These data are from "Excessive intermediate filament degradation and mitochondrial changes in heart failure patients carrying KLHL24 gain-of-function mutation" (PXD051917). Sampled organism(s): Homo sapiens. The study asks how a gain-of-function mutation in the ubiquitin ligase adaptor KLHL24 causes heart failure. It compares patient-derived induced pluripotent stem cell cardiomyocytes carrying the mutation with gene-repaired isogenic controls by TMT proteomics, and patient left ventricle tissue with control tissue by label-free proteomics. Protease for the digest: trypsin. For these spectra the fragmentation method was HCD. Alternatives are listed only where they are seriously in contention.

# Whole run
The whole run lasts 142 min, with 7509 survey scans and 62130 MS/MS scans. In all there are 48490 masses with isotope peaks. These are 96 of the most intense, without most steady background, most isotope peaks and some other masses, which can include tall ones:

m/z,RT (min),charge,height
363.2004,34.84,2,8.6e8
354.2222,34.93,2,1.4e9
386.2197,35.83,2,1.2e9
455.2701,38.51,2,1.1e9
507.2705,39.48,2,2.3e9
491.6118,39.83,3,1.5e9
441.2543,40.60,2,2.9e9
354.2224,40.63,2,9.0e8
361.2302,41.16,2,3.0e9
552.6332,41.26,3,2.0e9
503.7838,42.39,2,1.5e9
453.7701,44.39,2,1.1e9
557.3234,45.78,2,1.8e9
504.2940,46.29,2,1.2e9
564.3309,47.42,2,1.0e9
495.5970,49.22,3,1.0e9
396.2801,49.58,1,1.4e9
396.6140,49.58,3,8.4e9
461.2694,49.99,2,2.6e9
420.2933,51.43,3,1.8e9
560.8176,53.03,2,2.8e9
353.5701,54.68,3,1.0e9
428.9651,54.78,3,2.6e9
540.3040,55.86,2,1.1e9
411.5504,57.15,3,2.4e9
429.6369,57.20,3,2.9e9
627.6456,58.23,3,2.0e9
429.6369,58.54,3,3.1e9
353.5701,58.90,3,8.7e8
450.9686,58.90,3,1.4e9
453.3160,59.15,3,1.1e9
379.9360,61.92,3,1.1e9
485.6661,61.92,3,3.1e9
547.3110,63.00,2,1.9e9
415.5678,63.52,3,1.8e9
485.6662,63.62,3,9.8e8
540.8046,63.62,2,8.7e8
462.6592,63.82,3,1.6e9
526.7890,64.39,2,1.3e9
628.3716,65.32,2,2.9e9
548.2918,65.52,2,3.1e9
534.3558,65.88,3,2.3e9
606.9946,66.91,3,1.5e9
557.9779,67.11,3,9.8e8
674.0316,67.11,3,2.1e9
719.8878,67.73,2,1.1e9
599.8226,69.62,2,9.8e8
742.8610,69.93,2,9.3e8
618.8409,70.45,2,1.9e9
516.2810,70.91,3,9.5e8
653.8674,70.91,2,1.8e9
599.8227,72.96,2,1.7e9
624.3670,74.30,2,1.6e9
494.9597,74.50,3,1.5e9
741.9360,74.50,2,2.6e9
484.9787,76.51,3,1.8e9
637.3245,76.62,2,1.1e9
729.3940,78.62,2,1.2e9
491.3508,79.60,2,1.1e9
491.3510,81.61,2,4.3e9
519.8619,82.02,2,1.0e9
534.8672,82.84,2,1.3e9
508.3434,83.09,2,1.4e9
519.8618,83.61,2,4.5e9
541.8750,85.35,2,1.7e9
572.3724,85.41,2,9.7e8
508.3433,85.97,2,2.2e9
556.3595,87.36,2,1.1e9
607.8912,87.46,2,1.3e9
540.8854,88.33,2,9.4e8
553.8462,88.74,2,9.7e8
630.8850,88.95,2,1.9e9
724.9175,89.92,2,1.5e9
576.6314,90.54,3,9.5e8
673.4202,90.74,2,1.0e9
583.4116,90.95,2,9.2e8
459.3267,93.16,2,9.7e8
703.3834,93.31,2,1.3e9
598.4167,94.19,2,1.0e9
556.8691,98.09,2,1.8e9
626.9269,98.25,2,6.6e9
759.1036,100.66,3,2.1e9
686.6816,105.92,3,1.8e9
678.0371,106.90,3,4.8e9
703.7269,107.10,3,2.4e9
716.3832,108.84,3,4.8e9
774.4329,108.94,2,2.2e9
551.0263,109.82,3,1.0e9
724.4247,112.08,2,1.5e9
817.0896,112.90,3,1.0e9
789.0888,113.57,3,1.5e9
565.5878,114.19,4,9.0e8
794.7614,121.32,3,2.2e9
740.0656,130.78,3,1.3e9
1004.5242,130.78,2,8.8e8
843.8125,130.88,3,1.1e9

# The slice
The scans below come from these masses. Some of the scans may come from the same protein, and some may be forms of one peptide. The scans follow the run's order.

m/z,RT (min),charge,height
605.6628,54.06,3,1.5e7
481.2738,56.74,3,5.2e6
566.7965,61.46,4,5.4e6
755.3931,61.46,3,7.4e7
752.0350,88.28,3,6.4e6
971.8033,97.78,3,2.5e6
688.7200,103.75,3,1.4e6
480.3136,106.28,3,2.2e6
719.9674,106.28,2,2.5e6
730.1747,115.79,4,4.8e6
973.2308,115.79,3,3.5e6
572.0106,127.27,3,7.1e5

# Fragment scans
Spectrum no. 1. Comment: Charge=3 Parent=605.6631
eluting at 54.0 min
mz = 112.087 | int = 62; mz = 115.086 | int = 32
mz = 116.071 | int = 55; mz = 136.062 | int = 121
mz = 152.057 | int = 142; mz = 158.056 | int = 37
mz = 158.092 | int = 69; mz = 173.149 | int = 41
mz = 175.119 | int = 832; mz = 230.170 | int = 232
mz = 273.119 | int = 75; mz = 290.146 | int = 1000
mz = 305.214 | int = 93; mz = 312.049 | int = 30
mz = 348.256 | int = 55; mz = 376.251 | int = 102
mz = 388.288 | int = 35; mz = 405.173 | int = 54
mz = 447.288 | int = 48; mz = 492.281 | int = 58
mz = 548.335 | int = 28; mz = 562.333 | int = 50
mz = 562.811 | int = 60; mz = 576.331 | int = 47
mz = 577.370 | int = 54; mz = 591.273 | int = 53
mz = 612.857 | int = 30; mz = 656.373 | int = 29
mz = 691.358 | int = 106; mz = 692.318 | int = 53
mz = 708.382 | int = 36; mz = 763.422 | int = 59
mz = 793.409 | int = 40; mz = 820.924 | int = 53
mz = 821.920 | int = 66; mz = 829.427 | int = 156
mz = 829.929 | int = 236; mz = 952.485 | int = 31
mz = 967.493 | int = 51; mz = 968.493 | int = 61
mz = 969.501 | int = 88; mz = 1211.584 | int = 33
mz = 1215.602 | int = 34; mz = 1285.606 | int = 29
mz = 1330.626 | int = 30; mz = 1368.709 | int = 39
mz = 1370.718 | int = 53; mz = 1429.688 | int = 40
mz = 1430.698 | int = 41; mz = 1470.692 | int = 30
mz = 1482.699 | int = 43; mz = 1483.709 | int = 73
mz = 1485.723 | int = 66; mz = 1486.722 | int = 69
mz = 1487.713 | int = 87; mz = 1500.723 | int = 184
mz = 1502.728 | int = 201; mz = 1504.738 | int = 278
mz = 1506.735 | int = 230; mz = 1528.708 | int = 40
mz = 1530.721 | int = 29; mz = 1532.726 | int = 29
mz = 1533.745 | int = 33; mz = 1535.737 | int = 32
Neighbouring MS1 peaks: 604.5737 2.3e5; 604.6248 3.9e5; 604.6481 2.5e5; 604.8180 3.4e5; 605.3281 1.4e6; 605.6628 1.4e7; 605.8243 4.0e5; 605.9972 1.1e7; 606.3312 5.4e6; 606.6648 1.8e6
Match: [TMTpro]-AAEDK[TMTpro]TSVDDR 99%
From: Popeye domain-containing protein 1 (POPDC1, Q8NE79)
Peak identities: 112.087 = imm R-NH3 | 158.092 = y1-NH3 | 175.119 = y1 | 273.119 = y2-NH3 | 290.146 = y2 | 305.214 = cleaved tag | 348.256 = a1 | 376.251 = b1 | 405.173 = y3 | 447.288 = b2 | 548.335 = a3 | 562.333 = b5²⁺ | 562.811 = y7²⁺ | 576.331 = b3 | 591.273 = y5 | 612.857 = b6²⁺ | 656.373 = b7²⁺ | 691.358 = b4 | 692.318 = y6 | 763.422 = b9²⁺

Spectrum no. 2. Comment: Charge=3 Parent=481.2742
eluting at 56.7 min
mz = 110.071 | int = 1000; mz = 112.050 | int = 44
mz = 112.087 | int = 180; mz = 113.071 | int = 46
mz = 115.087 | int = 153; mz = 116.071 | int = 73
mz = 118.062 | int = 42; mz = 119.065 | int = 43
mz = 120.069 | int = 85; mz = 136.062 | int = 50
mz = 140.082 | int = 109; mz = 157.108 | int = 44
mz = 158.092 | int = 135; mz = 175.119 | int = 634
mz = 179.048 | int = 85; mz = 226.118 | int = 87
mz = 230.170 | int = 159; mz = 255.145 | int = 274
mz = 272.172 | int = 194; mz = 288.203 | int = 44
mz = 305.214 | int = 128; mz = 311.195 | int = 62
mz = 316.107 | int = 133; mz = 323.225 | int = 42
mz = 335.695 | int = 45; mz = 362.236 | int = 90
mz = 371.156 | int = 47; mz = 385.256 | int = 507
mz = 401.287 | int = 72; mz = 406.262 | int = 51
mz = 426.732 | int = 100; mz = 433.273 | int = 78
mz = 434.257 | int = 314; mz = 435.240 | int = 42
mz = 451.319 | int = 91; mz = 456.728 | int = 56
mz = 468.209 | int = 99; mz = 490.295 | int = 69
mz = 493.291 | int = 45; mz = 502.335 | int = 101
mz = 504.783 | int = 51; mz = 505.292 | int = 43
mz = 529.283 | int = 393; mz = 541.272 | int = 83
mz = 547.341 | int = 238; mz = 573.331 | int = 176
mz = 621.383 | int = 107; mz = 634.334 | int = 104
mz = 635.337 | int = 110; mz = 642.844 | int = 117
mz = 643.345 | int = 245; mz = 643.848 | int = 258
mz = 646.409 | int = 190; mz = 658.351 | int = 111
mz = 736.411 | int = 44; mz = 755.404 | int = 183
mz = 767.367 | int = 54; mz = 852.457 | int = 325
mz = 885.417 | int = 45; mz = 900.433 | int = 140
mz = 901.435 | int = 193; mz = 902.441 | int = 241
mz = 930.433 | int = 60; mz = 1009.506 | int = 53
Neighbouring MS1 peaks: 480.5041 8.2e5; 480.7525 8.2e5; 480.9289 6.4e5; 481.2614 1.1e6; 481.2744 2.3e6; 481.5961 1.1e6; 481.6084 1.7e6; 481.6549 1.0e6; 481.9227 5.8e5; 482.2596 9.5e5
Match: [TMTpro]-ERPPGTDIPR 99%
From: Protein phosphatase 1 regulatory subunit 3E (PPP1R3E, Q9H7J1)
Peak identities: 112.087 = imm R-NH3 | 157.108 = y1-H2O | 158.092 = y1-NH3 | 175.119 = y1 | 255.145 = y2-NH3 | 272.172 = y2 | 305.214 = cleaved tag | 335.695 = b3-NH3²⁺ | 371.156 = PGTD internal | 385.256 = y3 | 406.262 = a1 | 426.732 = y8²⁺ | 434.257 = b1 | 468.209 = PPGTD internal | 504.783 = y9²⁺ | 529.283 = b7²⁺ | 573.331 = b2-NH3 | 658.351 = y6 | 755.404 = y7 | 852.457 = y8

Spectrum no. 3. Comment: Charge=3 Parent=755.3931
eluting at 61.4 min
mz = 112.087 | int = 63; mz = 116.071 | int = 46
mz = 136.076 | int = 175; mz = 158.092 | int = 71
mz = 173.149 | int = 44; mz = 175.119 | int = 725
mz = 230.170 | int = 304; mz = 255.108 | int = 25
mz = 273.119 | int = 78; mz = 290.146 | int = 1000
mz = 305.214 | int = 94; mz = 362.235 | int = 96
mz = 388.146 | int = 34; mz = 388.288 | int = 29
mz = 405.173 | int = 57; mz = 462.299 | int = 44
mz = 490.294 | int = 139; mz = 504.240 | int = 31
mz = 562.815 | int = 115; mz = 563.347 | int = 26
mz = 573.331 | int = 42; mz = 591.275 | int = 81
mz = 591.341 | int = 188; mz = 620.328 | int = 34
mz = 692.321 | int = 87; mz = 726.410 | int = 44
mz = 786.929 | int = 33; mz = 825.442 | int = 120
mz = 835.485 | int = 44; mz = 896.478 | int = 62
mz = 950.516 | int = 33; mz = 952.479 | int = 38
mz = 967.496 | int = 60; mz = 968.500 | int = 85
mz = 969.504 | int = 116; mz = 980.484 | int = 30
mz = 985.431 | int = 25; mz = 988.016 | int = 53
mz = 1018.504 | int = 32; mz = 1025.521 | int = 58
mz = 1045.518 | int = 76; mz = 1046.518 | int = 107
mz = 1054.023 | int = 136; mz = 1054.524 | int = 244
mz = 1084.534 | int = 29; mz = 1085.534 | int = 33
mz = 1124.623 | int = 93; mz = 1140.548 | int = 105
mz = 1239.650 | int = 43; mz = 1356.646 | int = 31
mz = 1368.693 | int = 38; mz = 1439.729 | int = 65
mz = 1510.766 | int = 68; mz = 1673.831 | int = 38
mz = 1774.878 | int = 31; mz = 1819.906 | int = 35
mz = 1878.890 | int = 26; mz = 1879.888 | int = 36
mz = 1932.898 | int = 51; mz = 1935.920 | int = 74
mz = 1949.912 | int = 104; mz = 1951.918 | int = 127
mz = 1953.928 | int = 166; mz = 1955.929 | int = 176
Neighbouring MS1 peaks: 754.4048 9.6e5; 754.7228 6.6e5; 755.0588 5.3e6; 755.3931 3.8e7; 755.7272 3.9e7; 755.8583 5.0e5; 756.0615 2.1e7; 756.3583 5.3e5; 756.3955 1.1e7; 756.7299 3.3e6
Compared with scan 1, this peptide measures about 449.19 Da heavier. The peaks in common include that scan's y1, y2, y3, y5, y6 and y7²⁺. Moved by the same mass, divided by the ion's charge: that scan's b1 to 825.442 (b5 here), b2 to 896.478 (b6 here), b3 to 1025.521 (b7 here), b4 to 1140.548 (b8 here), b5²⁺ to 786.929 (b9²⁺ here).
Match: [TMTpro]-GQTYAAEDK[TMTpro]TSVDDR 99%
From: Popeye domain-containing protein 1 (POPDC1, Q8NE79)
Peak identities: 112.087 = imm R-NH3 | 136.076 = imm Y | 158.092 = y1-NH3 | 175.119 = y1 | 273.119 = y2-NH3 | 290.146 = y2 | 305.214 = cleaved tag | 362.235 = b1 | 388.146 = y3-NH3 | 405.173 = y3 | 462.299 = a2 | 490.294 = b2 | 504.240 = y4 | 562.815 = y7²⁺ | 563.347 = a3 | 573.331 = b3-H2O | 591.275 = y5 | 591.341 = b3 | 620.328 = y8²⁺ | 692.321 = y6 | 786.929 = b9²⁺ | 825.442 = b5 | 896.478 = b6 | 988.016 = b13²⁺ | 1025.521 = b7 | 1124.623 = y7 | 1140.548 = b8 | 1239.650 = y8 | 1368.693 = y9 | 1439.729 = y10 | 1510.766 = y11 | 1673.831 = y12 | 1774.878 = y13

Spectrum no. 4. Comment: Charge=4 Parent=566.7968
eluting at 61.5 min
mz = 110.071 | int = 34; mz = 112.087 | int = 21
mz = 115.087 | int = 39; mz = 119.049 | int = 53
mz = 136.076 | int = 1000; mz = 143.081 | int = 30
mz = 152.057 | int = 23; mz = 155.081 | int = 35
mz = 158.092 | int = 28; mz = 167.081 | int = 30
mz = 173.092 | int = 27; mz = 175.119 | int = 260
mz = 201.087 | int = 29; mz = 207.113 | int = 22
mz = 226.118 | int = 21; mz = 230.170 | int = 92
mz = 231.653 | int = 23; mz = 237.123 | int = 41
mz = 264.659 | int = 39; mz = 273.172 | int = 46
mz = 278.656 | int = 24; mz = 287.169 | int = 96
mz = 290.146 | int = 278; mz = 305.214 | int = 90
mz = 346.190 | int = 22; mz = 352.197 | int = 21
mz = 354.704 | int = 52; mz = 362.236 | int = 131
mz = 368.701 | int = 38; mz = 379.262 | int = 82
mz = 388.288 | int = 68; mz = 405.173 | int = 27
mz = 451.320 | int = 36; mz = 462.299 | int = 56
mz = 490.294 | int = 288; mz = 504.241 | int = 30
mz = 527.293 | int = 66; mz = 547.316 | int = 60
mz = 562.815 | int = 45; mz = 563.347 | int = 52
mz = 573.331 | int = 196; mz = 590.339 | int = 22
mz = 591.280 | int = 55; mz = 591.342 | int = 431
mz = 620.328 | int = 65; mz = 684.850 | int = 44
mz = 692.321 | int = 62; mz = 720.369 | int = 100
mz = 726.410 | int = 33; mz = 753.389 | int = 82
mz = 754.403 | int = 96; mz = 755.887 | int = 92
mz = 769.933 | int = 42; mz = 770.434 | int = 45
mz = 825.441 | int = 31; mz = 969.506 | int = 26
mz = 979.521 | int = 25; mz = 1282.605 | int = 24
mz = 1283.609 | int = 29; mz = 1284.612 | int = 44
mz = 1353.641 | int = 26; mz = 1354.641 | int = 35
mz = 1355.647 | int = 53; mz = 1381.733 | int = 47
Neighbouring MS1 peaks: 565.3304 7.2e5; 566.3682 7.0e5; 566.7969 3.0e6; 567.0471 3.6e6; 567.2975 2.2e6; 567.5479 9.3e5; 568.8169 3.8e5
Same neutral mass as scan 3, at another charge and at about the same time. Shared peaks include that scan's b5, y1, y2, y3, y4, y6, y7²⁺ and y8²⁺.
Match: [TMTpro]-GQTYAAEDK[TMTpro]TSVDDR 99%
From: Popeye domain-containing protein 1 (POPDC1, Q8NE79)
Peak identities: 112.087 = imm R-NH3 | 115.087 = AA-CO internal | 136.076 = imm Y | 143.081 = AA internal | 158.092 = y1-NH3 | 173.092 = AE-CO internal | 175.119 = y1 | 201.087 = AE internal | 290.146 = y2 | 305.214 = cleaved tag | 362.236 = b1 | 405.173 = y3 | 462.299 = a2 | 490.294 = b2 | 504.241 = y4 | 562.815 = y7²⁺ | 563.347 = a3 | 573.331 = b3-H2O | 591.342 = b3 | 620.328 = y8²⁺ | 684.850 = y9²⁺ | 692.321 = y6 | 720.369 = y10²⁺ | 726.410 = a4 | 754.403 = b4 | 755.887 = y11²⁺ | 825.441 = b5

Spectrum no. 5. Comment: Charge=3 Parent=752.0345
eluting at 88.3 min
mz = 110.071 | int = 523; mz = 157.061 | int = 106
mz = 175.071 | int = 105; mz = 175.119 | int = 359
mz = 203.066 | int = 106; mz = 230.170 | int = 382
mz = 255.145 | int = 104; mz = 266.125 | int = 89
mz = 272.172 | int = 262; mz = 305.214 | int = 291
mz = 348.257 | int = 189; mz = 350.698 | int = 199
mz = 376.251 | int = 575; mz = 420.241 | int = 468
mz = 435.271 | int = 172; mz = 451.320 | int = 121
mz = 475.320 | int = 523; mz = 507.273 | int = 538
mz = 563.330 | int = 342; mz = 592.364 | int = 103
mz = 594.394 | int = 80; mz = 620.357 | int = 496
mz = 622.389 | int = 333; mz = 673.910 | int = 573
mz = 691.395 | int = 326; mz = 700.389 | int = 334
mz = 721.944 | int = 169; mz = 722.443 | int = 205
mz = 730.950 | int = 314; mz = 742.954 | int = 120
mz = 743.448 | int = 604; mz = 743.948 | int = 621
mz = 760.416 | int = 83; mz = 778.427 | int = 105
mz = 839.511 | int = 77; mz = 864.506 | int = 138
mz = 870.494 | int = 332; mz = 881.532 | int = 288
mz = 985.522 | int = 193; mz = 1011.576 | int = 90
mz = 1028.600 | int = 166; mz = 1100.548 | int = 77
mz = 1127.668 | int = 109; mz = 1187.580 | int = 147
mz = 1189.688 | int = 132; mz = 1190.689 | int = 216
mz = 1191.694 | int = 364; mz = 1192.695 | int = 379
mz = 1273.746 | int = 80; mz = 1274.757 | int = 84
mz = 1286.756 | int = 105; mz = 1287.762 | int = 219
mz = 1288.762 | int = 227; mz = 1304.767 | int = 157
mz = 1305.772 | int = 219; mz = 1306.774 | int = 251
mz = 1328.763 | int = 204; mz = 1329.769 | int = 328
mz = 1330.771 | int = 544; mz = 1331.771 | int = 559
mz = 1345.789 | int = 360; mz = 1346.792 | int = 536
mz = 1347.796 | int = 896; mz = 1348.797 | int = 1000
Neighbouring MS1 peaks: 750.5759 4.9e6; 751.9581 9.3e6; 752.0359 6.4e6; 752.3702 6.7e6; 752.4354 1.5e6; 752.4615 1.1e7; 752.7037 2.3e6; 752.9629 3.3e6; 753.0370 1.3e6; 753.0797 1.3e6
Match: [TMTpro]-N[Deamidated]SIASSSDSDDGLHQFLR 99%
From: Popeye domain-containing protein 1 (POPDC1, Q8NE79)
Peak identities: 110.071 = imm H | 175.119 = y1 | 305.214 = cleaved tag | 350.698 = y5²⁺ | 420.241 = b1 | 435.271 = y3 | 507.273 = b2 | 563.330 = y4 | 592.364 = a3 | 620.357 = b3 | 691.395 = b4 | 700.389 = y5 | 760.416 = b5-H2O | 778.427 = b5 | 870.494 = y7 | 985.522 = y8 | 1100.548 = y9 | 1187.580 = y10

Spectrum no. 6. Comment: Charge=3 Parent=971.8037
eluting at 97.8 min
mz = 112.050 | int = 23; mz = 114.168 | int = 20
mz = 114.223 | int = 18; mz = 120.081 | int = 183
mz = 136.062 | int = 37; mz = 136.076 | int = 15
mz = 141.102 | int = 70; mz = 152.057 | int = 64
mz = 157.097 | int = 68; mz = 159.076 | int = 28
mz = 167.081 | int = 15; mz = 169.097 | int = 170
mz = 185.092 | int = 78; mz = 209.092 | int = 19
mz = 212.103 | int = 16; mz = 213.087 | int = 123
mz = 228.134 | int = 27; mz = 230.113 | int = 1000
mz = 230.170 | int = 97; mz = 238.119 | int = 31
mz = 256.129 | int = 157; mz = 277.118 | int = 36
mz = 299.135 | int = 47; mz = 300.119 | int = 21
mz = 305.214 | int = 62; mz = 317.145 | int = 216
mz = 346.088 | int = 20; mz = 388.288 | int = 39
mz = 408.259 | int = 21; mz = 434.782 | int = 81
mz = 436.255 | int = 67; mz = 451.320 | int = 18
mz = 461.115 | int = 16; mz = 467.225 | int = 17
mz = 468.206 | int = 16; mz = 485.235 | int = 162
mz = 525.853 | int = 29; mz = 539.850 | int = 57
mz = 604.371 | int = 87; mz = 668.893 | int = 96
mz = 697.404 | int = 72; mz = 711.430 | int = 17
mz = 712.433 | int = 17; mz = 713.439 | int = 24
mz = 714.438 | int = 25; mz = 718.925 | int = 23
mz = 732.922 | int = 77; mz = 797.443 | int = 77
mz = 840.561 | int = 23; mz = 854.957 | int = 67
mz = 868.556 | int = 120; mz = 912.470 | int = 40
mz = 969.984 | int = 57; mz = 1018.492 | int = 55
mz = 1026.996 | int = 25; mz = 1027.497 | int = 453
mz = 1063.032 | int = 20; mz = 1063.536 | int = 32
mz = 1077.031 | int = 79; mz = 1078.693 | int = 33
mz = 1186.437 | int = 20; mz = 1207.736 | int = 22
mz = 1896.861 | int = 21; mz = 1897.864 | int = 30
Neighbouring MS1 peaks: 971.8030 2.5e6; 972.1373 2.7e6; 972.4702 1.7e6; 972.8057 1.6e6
Match: [TMTpro]-MK[TMTpro]PIEEGAEDDDDVFEPASPN 99%
From: Popeye domain-containing protein 1 (POPDC1, Q8NE79)
Peak identities: 120.081 = imm F | 141.102 = PA-CO internal | 157.097 = SP-CO internal | 159.076 = AS internal | 167.081 = SP-H2O internal | 169.097 = PA internal | 185.092 = SP internal | 212.103 = y2-H2O | 213.087 = y2-NH3 | 230.113 = y2 | 238.119 = PAS-H2O internal | 256.129 = PAS internal | 277.118 = FE internal | 299.135 = y3-H2O | 300.119 = y3-NH3 | 305.214 = cleaved tag | 317.145 = y3 | 346.088 = DDD internal | 408.259 = a1 | 434.782 = b2²⁺ | 436.255 = b1 | 461.115 = DDDD internal | 467.225 = y5-H2O | 468.206 = y5-NH3 | 485.235 = y5 | 539.850 = b4²⁺ | 604.371 = b5²⁺ | 668.893 = b6²⁺ | 697.404 = b7²⁺ | 732.922 = b8²⁺ | 797.443 = b9²⁺ | 840.561 = a2 | 854.957 = b10²⁺ | 868.556 = b2 | 912.470 = b11²⁺ | 969.984 = b12²⁺ | 1018.492 = b13-H2O²⁺ | 1027.497 = b13²⁺ | 1077.031 = b14²⁺ | 1078.693 = b4 | 1207.736 = b5

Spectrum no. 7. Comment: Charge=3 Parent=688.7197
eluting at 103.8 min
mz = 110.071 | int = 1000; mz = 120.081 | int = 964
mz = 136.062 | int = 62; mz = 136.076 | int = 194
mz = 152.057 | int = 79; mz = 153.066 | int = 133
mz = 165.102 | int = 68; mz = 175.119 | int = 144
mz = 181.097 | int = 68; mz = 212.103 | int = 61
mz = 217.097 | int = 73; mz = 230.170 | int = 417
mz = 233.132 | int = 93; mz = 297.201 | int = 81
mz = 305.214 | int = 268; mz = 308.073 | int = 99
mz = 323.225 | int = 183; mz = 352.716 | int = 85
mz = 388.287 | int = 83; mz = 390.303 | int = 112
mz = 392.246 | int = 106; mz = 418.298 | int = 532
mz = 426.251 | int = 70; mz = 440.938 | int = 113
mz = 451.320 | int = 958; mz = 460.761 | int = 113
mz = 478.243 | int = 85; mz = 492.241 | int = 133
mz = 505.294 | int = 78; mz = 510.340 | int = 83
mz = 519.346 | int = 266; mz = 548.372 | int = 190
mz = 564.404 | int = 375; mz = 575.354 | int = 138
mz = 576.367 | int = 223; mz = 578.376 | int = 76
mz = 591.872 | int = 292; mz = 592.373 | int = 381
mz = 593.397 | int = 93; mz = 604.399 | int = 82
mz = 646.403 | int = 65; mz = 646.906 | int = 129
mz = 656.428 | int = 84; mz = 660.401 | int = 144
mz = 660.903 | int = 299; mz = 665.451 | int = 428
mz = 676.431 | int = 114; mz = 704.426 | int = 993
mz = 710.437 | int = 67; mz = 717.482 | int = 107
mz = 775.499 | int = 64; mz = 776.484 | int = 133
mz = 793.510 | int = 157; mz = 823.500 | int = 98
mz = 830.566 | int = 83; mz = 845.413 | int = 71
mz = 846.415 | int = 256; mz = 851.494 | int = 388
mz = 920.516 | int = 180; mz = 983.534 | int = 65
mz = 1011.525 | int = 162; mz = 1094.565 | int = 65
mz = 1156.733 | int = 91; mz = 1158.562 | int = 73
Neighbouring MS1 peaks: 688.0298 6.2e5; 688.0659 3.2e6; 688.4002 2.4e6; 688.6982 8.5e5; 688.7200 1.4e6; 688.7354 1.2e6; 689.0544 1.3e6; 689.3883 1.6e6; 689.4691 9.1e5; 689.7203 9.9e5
Match: [TMTpro]-LTGQFC[Carbamidomethyl]M[Oxidation]IQTLK[TMTpro] 99%
From: Popeye domain-containing protein 1 (POPDC1, Q8NE79)
Peak identities: 120.081 = imm F | 305.214 = cleaved tag | 308.073 = C[Carbamidomethyl]M[Oxidation] internal | 390.303 = a1 | 418.298 = b1 | 451.320 = y1 | 519.346 = b2 | 548.372 = a3 | 564.404 = y2 | 576.367 = b3 | 665.451 = y3 | 676.431 = a4 | 704.426 = b4 | 775.499 = y4-H2O | 776.484 = y4-NH3 | 793.510 = y4 | 823.500 = a5 | 851.494 = b5 | 983.534 = a6 | 1011.525 = b6 | 1094.565 = b7-CH4SO | 1158.562 = b7

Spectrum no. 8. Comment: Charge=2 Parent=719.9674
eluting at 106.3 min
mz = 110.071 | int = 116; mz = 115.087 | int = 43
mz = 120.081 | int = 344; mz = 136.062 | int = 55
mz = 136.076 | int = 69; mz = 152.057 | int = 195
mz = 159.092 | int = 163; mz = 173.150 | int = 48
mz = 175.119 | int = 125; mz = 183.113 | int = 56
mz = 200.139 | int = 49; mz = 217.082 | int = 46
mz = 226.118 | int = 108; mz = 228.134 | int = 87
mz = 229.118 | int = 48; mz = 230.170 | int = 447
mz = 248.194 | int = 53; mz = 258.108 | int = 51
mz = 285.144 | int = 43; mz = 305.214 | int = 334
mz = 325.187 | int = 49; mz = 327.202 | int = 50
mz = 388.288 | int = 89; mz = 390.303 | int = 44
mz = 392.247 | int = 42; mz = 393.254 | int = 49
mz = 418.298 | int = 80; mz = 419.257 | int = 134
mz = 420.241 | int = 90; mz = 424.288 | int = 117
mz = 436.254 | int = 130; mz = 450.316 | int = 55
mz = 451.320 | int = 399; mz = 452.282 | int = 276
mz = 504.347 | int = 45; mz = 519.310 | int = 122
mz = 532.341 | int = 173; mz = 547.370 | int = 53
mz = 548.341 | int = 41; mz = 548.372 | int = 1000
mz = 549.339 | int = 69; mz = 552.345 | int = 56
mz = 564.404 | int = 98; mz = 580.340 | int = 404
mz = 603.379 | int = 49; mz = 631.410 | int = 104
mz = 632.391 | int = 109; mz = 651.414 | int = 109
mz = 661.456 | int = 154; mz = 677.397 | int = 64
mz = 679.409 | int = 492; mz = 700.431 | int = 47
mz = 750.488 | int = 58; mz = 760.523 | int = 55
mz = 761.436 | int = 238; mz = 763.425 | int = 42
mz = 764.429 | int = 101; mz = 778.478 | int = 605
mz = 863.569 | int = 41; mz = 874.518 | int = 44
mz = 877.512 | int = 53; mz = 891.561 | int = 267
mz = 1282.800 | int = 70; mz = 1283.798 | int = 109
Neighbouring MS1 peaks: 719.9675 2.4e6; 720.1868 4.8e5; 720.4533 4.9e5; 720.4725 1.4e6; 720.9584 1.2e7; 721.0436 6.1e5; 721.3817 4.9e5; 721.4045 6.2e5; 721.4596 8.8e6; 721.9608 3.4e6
Match: [TMTpro]-FQVVIPK[TMTpro] 99%
From: Trafficking protein particle complex subunit 6A (TRAPPC6A, O75865)
Peak identities: 120.081 = imm F | 200.139 = QV-CO internal | 228.134 = QV internal | 305.214 = cleaved tag | 327.202 = QVV internal | 424.288 = a1 | 451.320 = y1 | 452.282 = b1 | 548.372 = y2 | 552.345 = a2 | 580.340 = b2 | 651.414 = a3 | 661.456 = y3 | 679.409 = b3 | 750.488 = a4 | 760.523 = y4 | 778.478 = b4 | 863.569 = a5 | 891.561 = b5

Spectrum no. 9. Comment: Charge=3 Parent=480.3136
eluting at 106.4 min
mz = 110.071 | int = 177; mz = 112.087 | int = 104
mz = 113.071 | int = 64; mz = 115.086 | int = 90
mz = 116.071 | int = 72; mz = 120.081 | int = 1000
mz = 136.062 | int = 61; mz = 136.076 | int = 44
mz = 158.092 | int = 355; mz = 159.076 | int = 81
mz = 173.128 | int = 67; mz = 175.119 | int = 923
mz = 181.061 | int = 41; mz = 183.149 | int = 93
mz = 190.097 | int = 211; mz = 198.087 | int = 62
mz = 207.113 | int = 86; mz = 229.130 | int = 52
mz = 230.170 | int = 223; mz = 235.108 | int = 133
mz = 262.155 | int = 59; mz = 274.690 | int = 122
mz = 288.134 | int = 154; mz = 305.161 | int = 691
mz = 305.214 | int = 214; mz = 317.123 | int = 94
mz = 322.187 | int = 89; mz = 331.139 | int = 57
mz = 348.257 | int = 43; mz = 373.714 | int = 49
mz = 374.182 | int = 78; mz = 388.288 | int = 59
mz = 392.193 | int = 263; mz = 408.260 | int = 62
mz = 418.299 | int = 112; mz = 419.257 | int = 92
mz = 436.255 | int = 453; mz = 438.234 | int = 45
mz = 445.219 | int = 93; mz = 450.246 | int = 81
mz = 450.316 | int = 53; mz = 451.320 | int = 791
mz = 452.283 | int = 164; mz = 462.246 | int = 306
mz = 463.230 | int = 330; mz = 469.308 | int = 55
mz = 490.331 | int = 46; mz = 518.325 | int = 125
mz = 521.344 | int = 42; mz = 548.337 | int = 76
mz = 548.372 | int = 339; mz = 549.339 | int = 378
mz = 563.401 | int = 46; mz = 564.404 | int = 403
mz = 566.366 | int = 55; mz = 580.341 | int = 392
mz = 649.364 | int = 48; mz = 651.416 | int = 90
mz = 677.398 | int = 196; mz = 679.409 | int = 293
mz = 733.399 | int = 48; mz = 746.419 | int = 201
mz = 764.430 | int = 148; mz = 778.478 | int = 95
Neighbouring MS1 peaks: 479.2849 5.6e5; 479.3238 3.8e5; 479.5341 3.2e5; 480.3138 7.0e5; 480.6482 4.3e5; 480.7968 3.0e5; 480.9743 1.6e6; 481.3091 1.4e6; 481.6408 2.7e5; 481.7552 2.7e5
Same neutral mass as scan 8, in a different charge state and at about the same time. Recurring here: scan 8's b1, b2, b3, b4, y1 and y2.
Match: [TMTpro]-FQVVIPK[TMTpro] 98%
From: Trafficking protein particle complex subunit 6A (TRAPPC6A, O75865)
Peak identities: 120.081 = imm F | 274.690 = y2²⁺ | 305.214 = cleaved tag | 451.320 = y1 | 452.283 = b1 | 548.372 = y2 | 580.341 = b2 | 651.416 = a3 | 679.409 = b3 | 778.478 = b4

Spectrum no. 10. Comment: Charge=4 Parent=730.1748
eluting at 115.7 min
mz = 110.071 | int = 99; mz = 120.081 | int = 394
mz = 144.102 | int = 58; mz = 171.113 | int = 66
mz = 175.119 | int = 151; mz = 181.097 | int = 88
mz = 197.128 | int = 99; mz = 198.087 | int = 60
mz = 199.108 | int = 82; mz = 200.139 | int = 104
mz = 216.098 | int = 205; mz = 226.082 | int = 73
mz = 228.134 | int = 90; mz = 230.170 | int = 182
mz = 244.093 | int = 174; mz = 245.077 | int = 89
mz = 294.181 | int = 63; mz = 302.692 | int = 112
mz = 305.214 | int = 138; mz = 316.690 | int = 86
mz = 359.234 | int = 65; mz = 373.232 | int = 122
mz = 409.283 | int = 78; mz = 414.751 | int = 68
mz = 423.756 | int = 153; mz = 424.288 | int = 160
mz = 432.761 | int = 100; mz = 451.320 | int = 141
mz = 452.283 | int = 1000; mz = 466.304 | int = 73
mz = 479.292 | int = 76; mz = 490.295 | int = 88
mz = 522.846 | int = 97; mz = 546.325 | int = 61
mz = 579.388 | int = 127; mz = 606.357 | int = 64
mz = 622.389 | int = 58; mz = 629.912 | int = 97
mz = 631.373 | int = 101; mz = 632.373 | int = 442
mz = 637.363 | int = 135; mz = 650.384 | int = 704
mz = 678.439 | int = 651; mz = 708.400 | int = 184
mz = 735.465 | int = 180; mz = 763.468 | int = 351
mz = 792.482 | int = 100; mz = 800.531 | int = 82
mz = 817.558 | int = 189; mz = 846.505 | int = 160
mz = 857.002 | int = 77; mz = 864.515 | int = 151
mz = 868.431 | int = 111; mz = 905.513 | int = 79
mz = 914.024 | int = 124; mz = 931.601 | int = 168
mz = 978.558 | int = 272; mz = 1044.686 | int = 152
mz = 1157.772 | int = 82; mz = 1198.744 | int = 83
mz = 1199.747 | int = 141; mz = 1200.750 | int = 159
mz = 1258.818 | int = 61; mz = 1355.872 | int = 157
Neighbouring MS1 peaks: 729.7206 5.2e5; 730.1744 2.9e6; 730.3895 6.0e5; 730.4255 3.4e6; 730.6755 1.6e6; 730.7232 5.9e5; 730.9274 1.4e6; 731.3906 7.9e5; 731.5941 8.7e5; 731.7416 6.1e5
Match: [TMTpro]-FPTLTNINENNPTLLNPIK[TMTpro]R 99%
From: NADH-ubiquinone oxidoreductase chain 5 (MT-ND5, P03915)
Peak identities: 120.081 = imm F | 171.113 = PT-CO internal | 175.119 = y1 | 181.097 = PT-H2O internal | 198.087 = TN-H2O internal | 199.108 = PT internal | 200.139 = NI-CO internal | 216.098 = TN internal | 226.082 = NE-H2O internal | 228.134 = NI internal | 244.093 = NE internal | 305.214 = cleaved tag | 409.283 = y4²⁺ | 424.288 = a1 | 452.283 = b1 | 466.304 = y5²⁺ | 522.846 = y6²⁺ | 579.388 = y7²⁺ | 622.389 = a3 | 629.912 = y8²⁺ | 632.373 = b3-H2O | 650.384 = b3 | 678.439 = y9²⁺ | 735.465 = y10²⁺ | 763.468 = b4 | 792.482 = y11²⁺ | 800.531 = y4-NH3 | 817.558 = y4 | 846.505 = b5-H2O | 857.002 = y12²⁺ | 864.515 = b5 | 905.513 = y13-NH3²⁺ | 914.024 = y13²⁺ | 931.601 = y5 | 978.558 = b6 | 1044.686 = y6 | 1157.772 = y7 | 1258.818 = y8 | 1355.872 = y9

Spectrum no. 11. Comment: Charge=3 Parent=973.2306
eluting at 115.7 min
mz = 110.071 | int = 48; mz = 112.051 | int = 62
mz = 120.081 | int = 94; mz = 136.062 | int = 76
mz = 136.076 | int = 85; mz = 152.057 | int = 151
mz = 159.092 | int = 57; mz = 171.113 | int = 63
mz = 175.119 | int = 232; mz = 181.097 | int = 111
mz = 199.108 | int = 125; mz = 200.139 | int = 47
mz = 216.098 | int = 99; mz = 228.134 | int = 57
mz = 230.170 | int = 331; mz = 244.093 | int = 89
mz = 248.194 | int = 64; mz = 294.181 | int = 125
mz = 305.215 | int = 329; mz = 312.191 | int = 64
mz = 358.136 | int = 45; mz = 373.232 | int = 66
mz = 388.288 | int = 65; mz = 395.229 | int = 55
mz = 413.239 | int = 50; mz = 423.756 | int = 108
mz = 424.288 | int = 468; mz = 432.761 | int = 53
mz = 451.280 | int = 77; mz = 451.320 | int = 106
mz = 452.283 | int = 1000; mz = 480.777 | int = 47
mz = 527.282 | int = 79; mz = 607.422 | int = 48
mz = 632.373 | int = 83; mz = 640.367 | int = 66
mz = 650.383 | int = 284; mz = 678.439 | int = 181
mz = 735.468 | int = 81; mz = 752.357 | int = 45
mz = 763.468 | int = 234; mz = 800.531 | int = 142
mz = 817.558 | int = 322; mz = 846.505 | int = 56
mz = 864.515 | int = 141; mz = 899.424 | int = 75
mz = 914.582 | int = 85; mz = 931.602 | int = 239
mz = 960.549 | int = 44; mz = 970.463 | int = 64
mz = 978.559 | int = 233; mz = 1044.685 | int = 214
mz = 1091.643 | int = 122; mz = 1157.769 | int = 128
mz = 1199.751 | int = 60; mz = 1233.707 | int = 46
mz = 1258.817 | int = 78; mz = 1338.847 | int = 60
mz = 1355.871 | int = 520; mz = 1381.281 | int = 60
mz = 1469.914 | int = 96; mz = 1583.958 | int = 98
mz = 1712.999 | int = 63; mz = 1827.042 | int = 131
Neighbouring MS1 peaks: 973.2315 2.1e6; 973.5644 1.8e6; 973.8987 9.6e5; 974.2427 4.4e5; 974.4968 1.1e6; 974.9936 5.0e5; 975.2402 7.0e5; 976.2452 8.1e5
The same neutral mass as scan 10, in a different charge state and at about the same time. The peaks in common include that scan's y1, y4, y5, y6, y7, y8, y9 and y9²⁺.
Match: [TMTpro]-FPTLTNINENNPTLLNPIK[TMTpro]R 99%
From: NADH-ubiquinone oxidoreductase chain 5 (MT-ND5, P03915)
Peak identities: 120.081 = imm F | 171.113 = PT-CO internal | 175.119 = y1 | 181.097 = PT-H2O internal | 199.108 = PT internal | 200.139 = NI-CO internal | 216.098 = TN internal | 228.134 = NI internal | 244.093 = NE internal | 294.181 = PTL-H2O internal | 305.215 = cleaved tag | 312.191 = PTL internal | 358.136 = NEN internal | 413.239 = PTLT internal | 424.288 = a1 | 452.283 = b1 | 527.282 = PTLTN internal | 607.422 = y2 | 632.373 = b3-H2O | 640.367 = PTLTNI internal | 650.383 = b3 | 678.439 = y9²⁺ | 735.468 = a4 | 763.468 = b4 | 800.531 = y4-NH3 | 817.558 = y4 | 846.505 = b5-H2O | 864.515 = b5 | 914.582 = y5-NH3 | 931.602 = y5 | 960.549 = b6-H2O | 978.559 = b6 | 1044.685 = y6 | 1091.643 = b7 | 1157.769 = y7 | 1233.707 = y19²⁺ | 1258.817 = y8 | 1338.847 = y9-NH3 | 1355.871 = y9 | 1469.914 = y10 | 1583.958 = y11 | 1712.999 = y12 | 1827.042 = y13

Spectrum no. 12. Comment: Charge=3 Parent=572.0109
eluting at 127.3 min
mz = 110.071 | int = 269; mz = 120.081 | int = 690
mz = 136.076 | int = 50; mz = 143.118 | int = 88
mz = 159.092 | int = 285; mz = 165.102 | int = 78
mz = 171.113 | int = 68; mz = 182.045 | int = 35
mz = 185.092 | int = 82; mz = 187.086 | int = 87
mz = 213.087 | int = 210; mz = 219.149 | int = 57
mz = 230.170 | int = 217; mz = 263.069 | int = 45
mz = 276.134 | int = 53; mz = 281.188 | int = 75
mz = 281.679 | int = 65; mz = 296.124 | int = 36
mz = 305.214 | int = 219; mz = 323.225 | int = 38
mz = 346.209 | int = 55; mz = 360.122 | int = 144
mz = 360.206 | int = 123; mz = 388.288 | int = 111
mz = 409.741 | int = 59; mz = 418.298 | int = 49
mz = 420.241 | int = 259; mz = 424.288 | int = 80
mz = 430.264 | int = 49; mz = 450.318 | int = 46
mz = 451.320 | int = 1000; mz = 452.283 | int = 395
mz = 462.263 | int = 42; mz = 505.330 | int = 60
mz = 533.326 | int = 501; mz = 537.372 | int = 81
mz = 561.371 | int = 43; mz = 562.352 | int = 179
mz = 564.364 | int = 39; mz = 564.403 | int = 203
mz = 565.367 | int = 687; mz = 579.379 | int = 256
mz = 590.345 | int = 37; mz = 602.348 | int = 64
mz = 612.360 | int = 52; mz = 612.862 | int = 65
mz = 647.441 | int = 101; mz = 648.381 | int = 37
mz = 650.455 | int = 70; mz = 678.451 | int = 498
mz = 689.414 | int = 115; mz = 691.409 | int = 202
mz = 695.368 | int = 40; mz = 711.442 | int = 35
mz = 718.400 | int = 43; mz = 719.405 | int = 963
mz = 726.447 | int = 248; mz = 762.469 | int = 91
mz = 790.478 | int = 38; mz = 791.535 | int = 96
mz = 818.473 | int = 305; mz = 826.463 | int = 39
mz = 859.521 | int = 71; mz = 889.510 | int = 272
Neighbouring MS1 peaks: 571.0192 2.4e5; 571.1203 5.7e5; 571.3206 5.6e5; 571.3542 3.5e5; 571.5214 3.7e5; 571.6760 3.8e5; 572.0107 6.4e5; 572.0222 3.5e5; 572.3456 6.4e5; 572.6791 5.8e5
Match: [TMTpro]-DLWVAVFQK[TMTpro] 99%
From: Trafficking protein particle complex subunit 6A (TRAPPC6A, O75865)
Peak identities: 120.081 = imm F | 143.118 = VA-CO internal | 159.092 = imm W | 171.113 = VA internal | 276.134 = FQ internal | 281.679 = y2-NH3²⁺ | 305.214 = cleaved tag | 420.241 = b1 | 451.320 = y1 | 505.330 = a2 | 533.326 = b2 | 561.371 = y2-H2O | 562.352 = y2-NH3 | 579.379 = y2 | 691.409 = a3 | 719.405 = b3 | 726.447 = y3 | 790.478 = a4 | 818.473 = b4 | 889.510 = b5

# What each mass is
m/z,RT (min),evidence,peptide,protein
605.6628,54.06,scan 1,[TMTpro]-AAEDK[TMTpro]TSVDDR,POPDC1
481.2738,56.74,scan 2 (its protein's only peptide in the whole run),[TMTpro]-ERPPGTDIPR,PPP1R3E (rests on one peptide)
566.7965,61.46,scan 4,[TMTpro]-GQTYAAEDK[TMTpro]TSVDDR,POPDC1
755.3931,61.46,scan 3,[TMTpro]-GQTYAAEDK[TMTpro]TSVDDR,POPDC1
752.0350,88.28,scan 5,[TMTpro]-N[Deamidated]SIASSSDSDDGLHQFLR,POPDC1
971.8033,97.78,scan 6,[TMTpro]-MK[TMTpro]PIEEGAEDDDDVFEPASPN,POPDC1
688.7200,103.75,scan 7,[TMTpro]-LTGQFC[Carbamidomethyl]M[Oxidation]IQTLK[TMTpro],POPDC1
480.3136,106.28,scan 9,[TMTpro]-FQVVIPK[TMTpro],TRAPPC6A
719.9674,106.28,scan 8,[TMTpro]-FQVVIPK[TMTpro],TRAPPC6A
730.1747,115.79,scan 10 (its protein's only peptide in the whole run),[TMTpro]-FPTLTNINENNPTLLNPIK[TMTpro]R,MT-ND5 (rests on one peptide)
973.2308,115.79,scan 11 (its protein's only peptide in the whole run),[TMTpro]-FPTLTNINENNPTLLNPIK[TMTpro]R,MT-ND5 (rests on one peptide)
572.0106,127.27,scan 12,[TMTpro]-DLWVAVFQK[TMTpro],TRAPPC6A

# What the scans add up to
- Scans 1, 3, 4, 5, 6 and 7: 5 peptides of Popeye domain-containing protein 1 (POPDC1, Q8NE79). These scans cover residues 145-156, 158-172, 294-311 and 332-352 of its 360 residues.
- Scans 8, 9 and 12: 2 peptides of Trafficking protein particle complex subunit 6A (TRAPPC6A, O75865). These scans cover residues 72-80 and 152-158 of its 159 residues.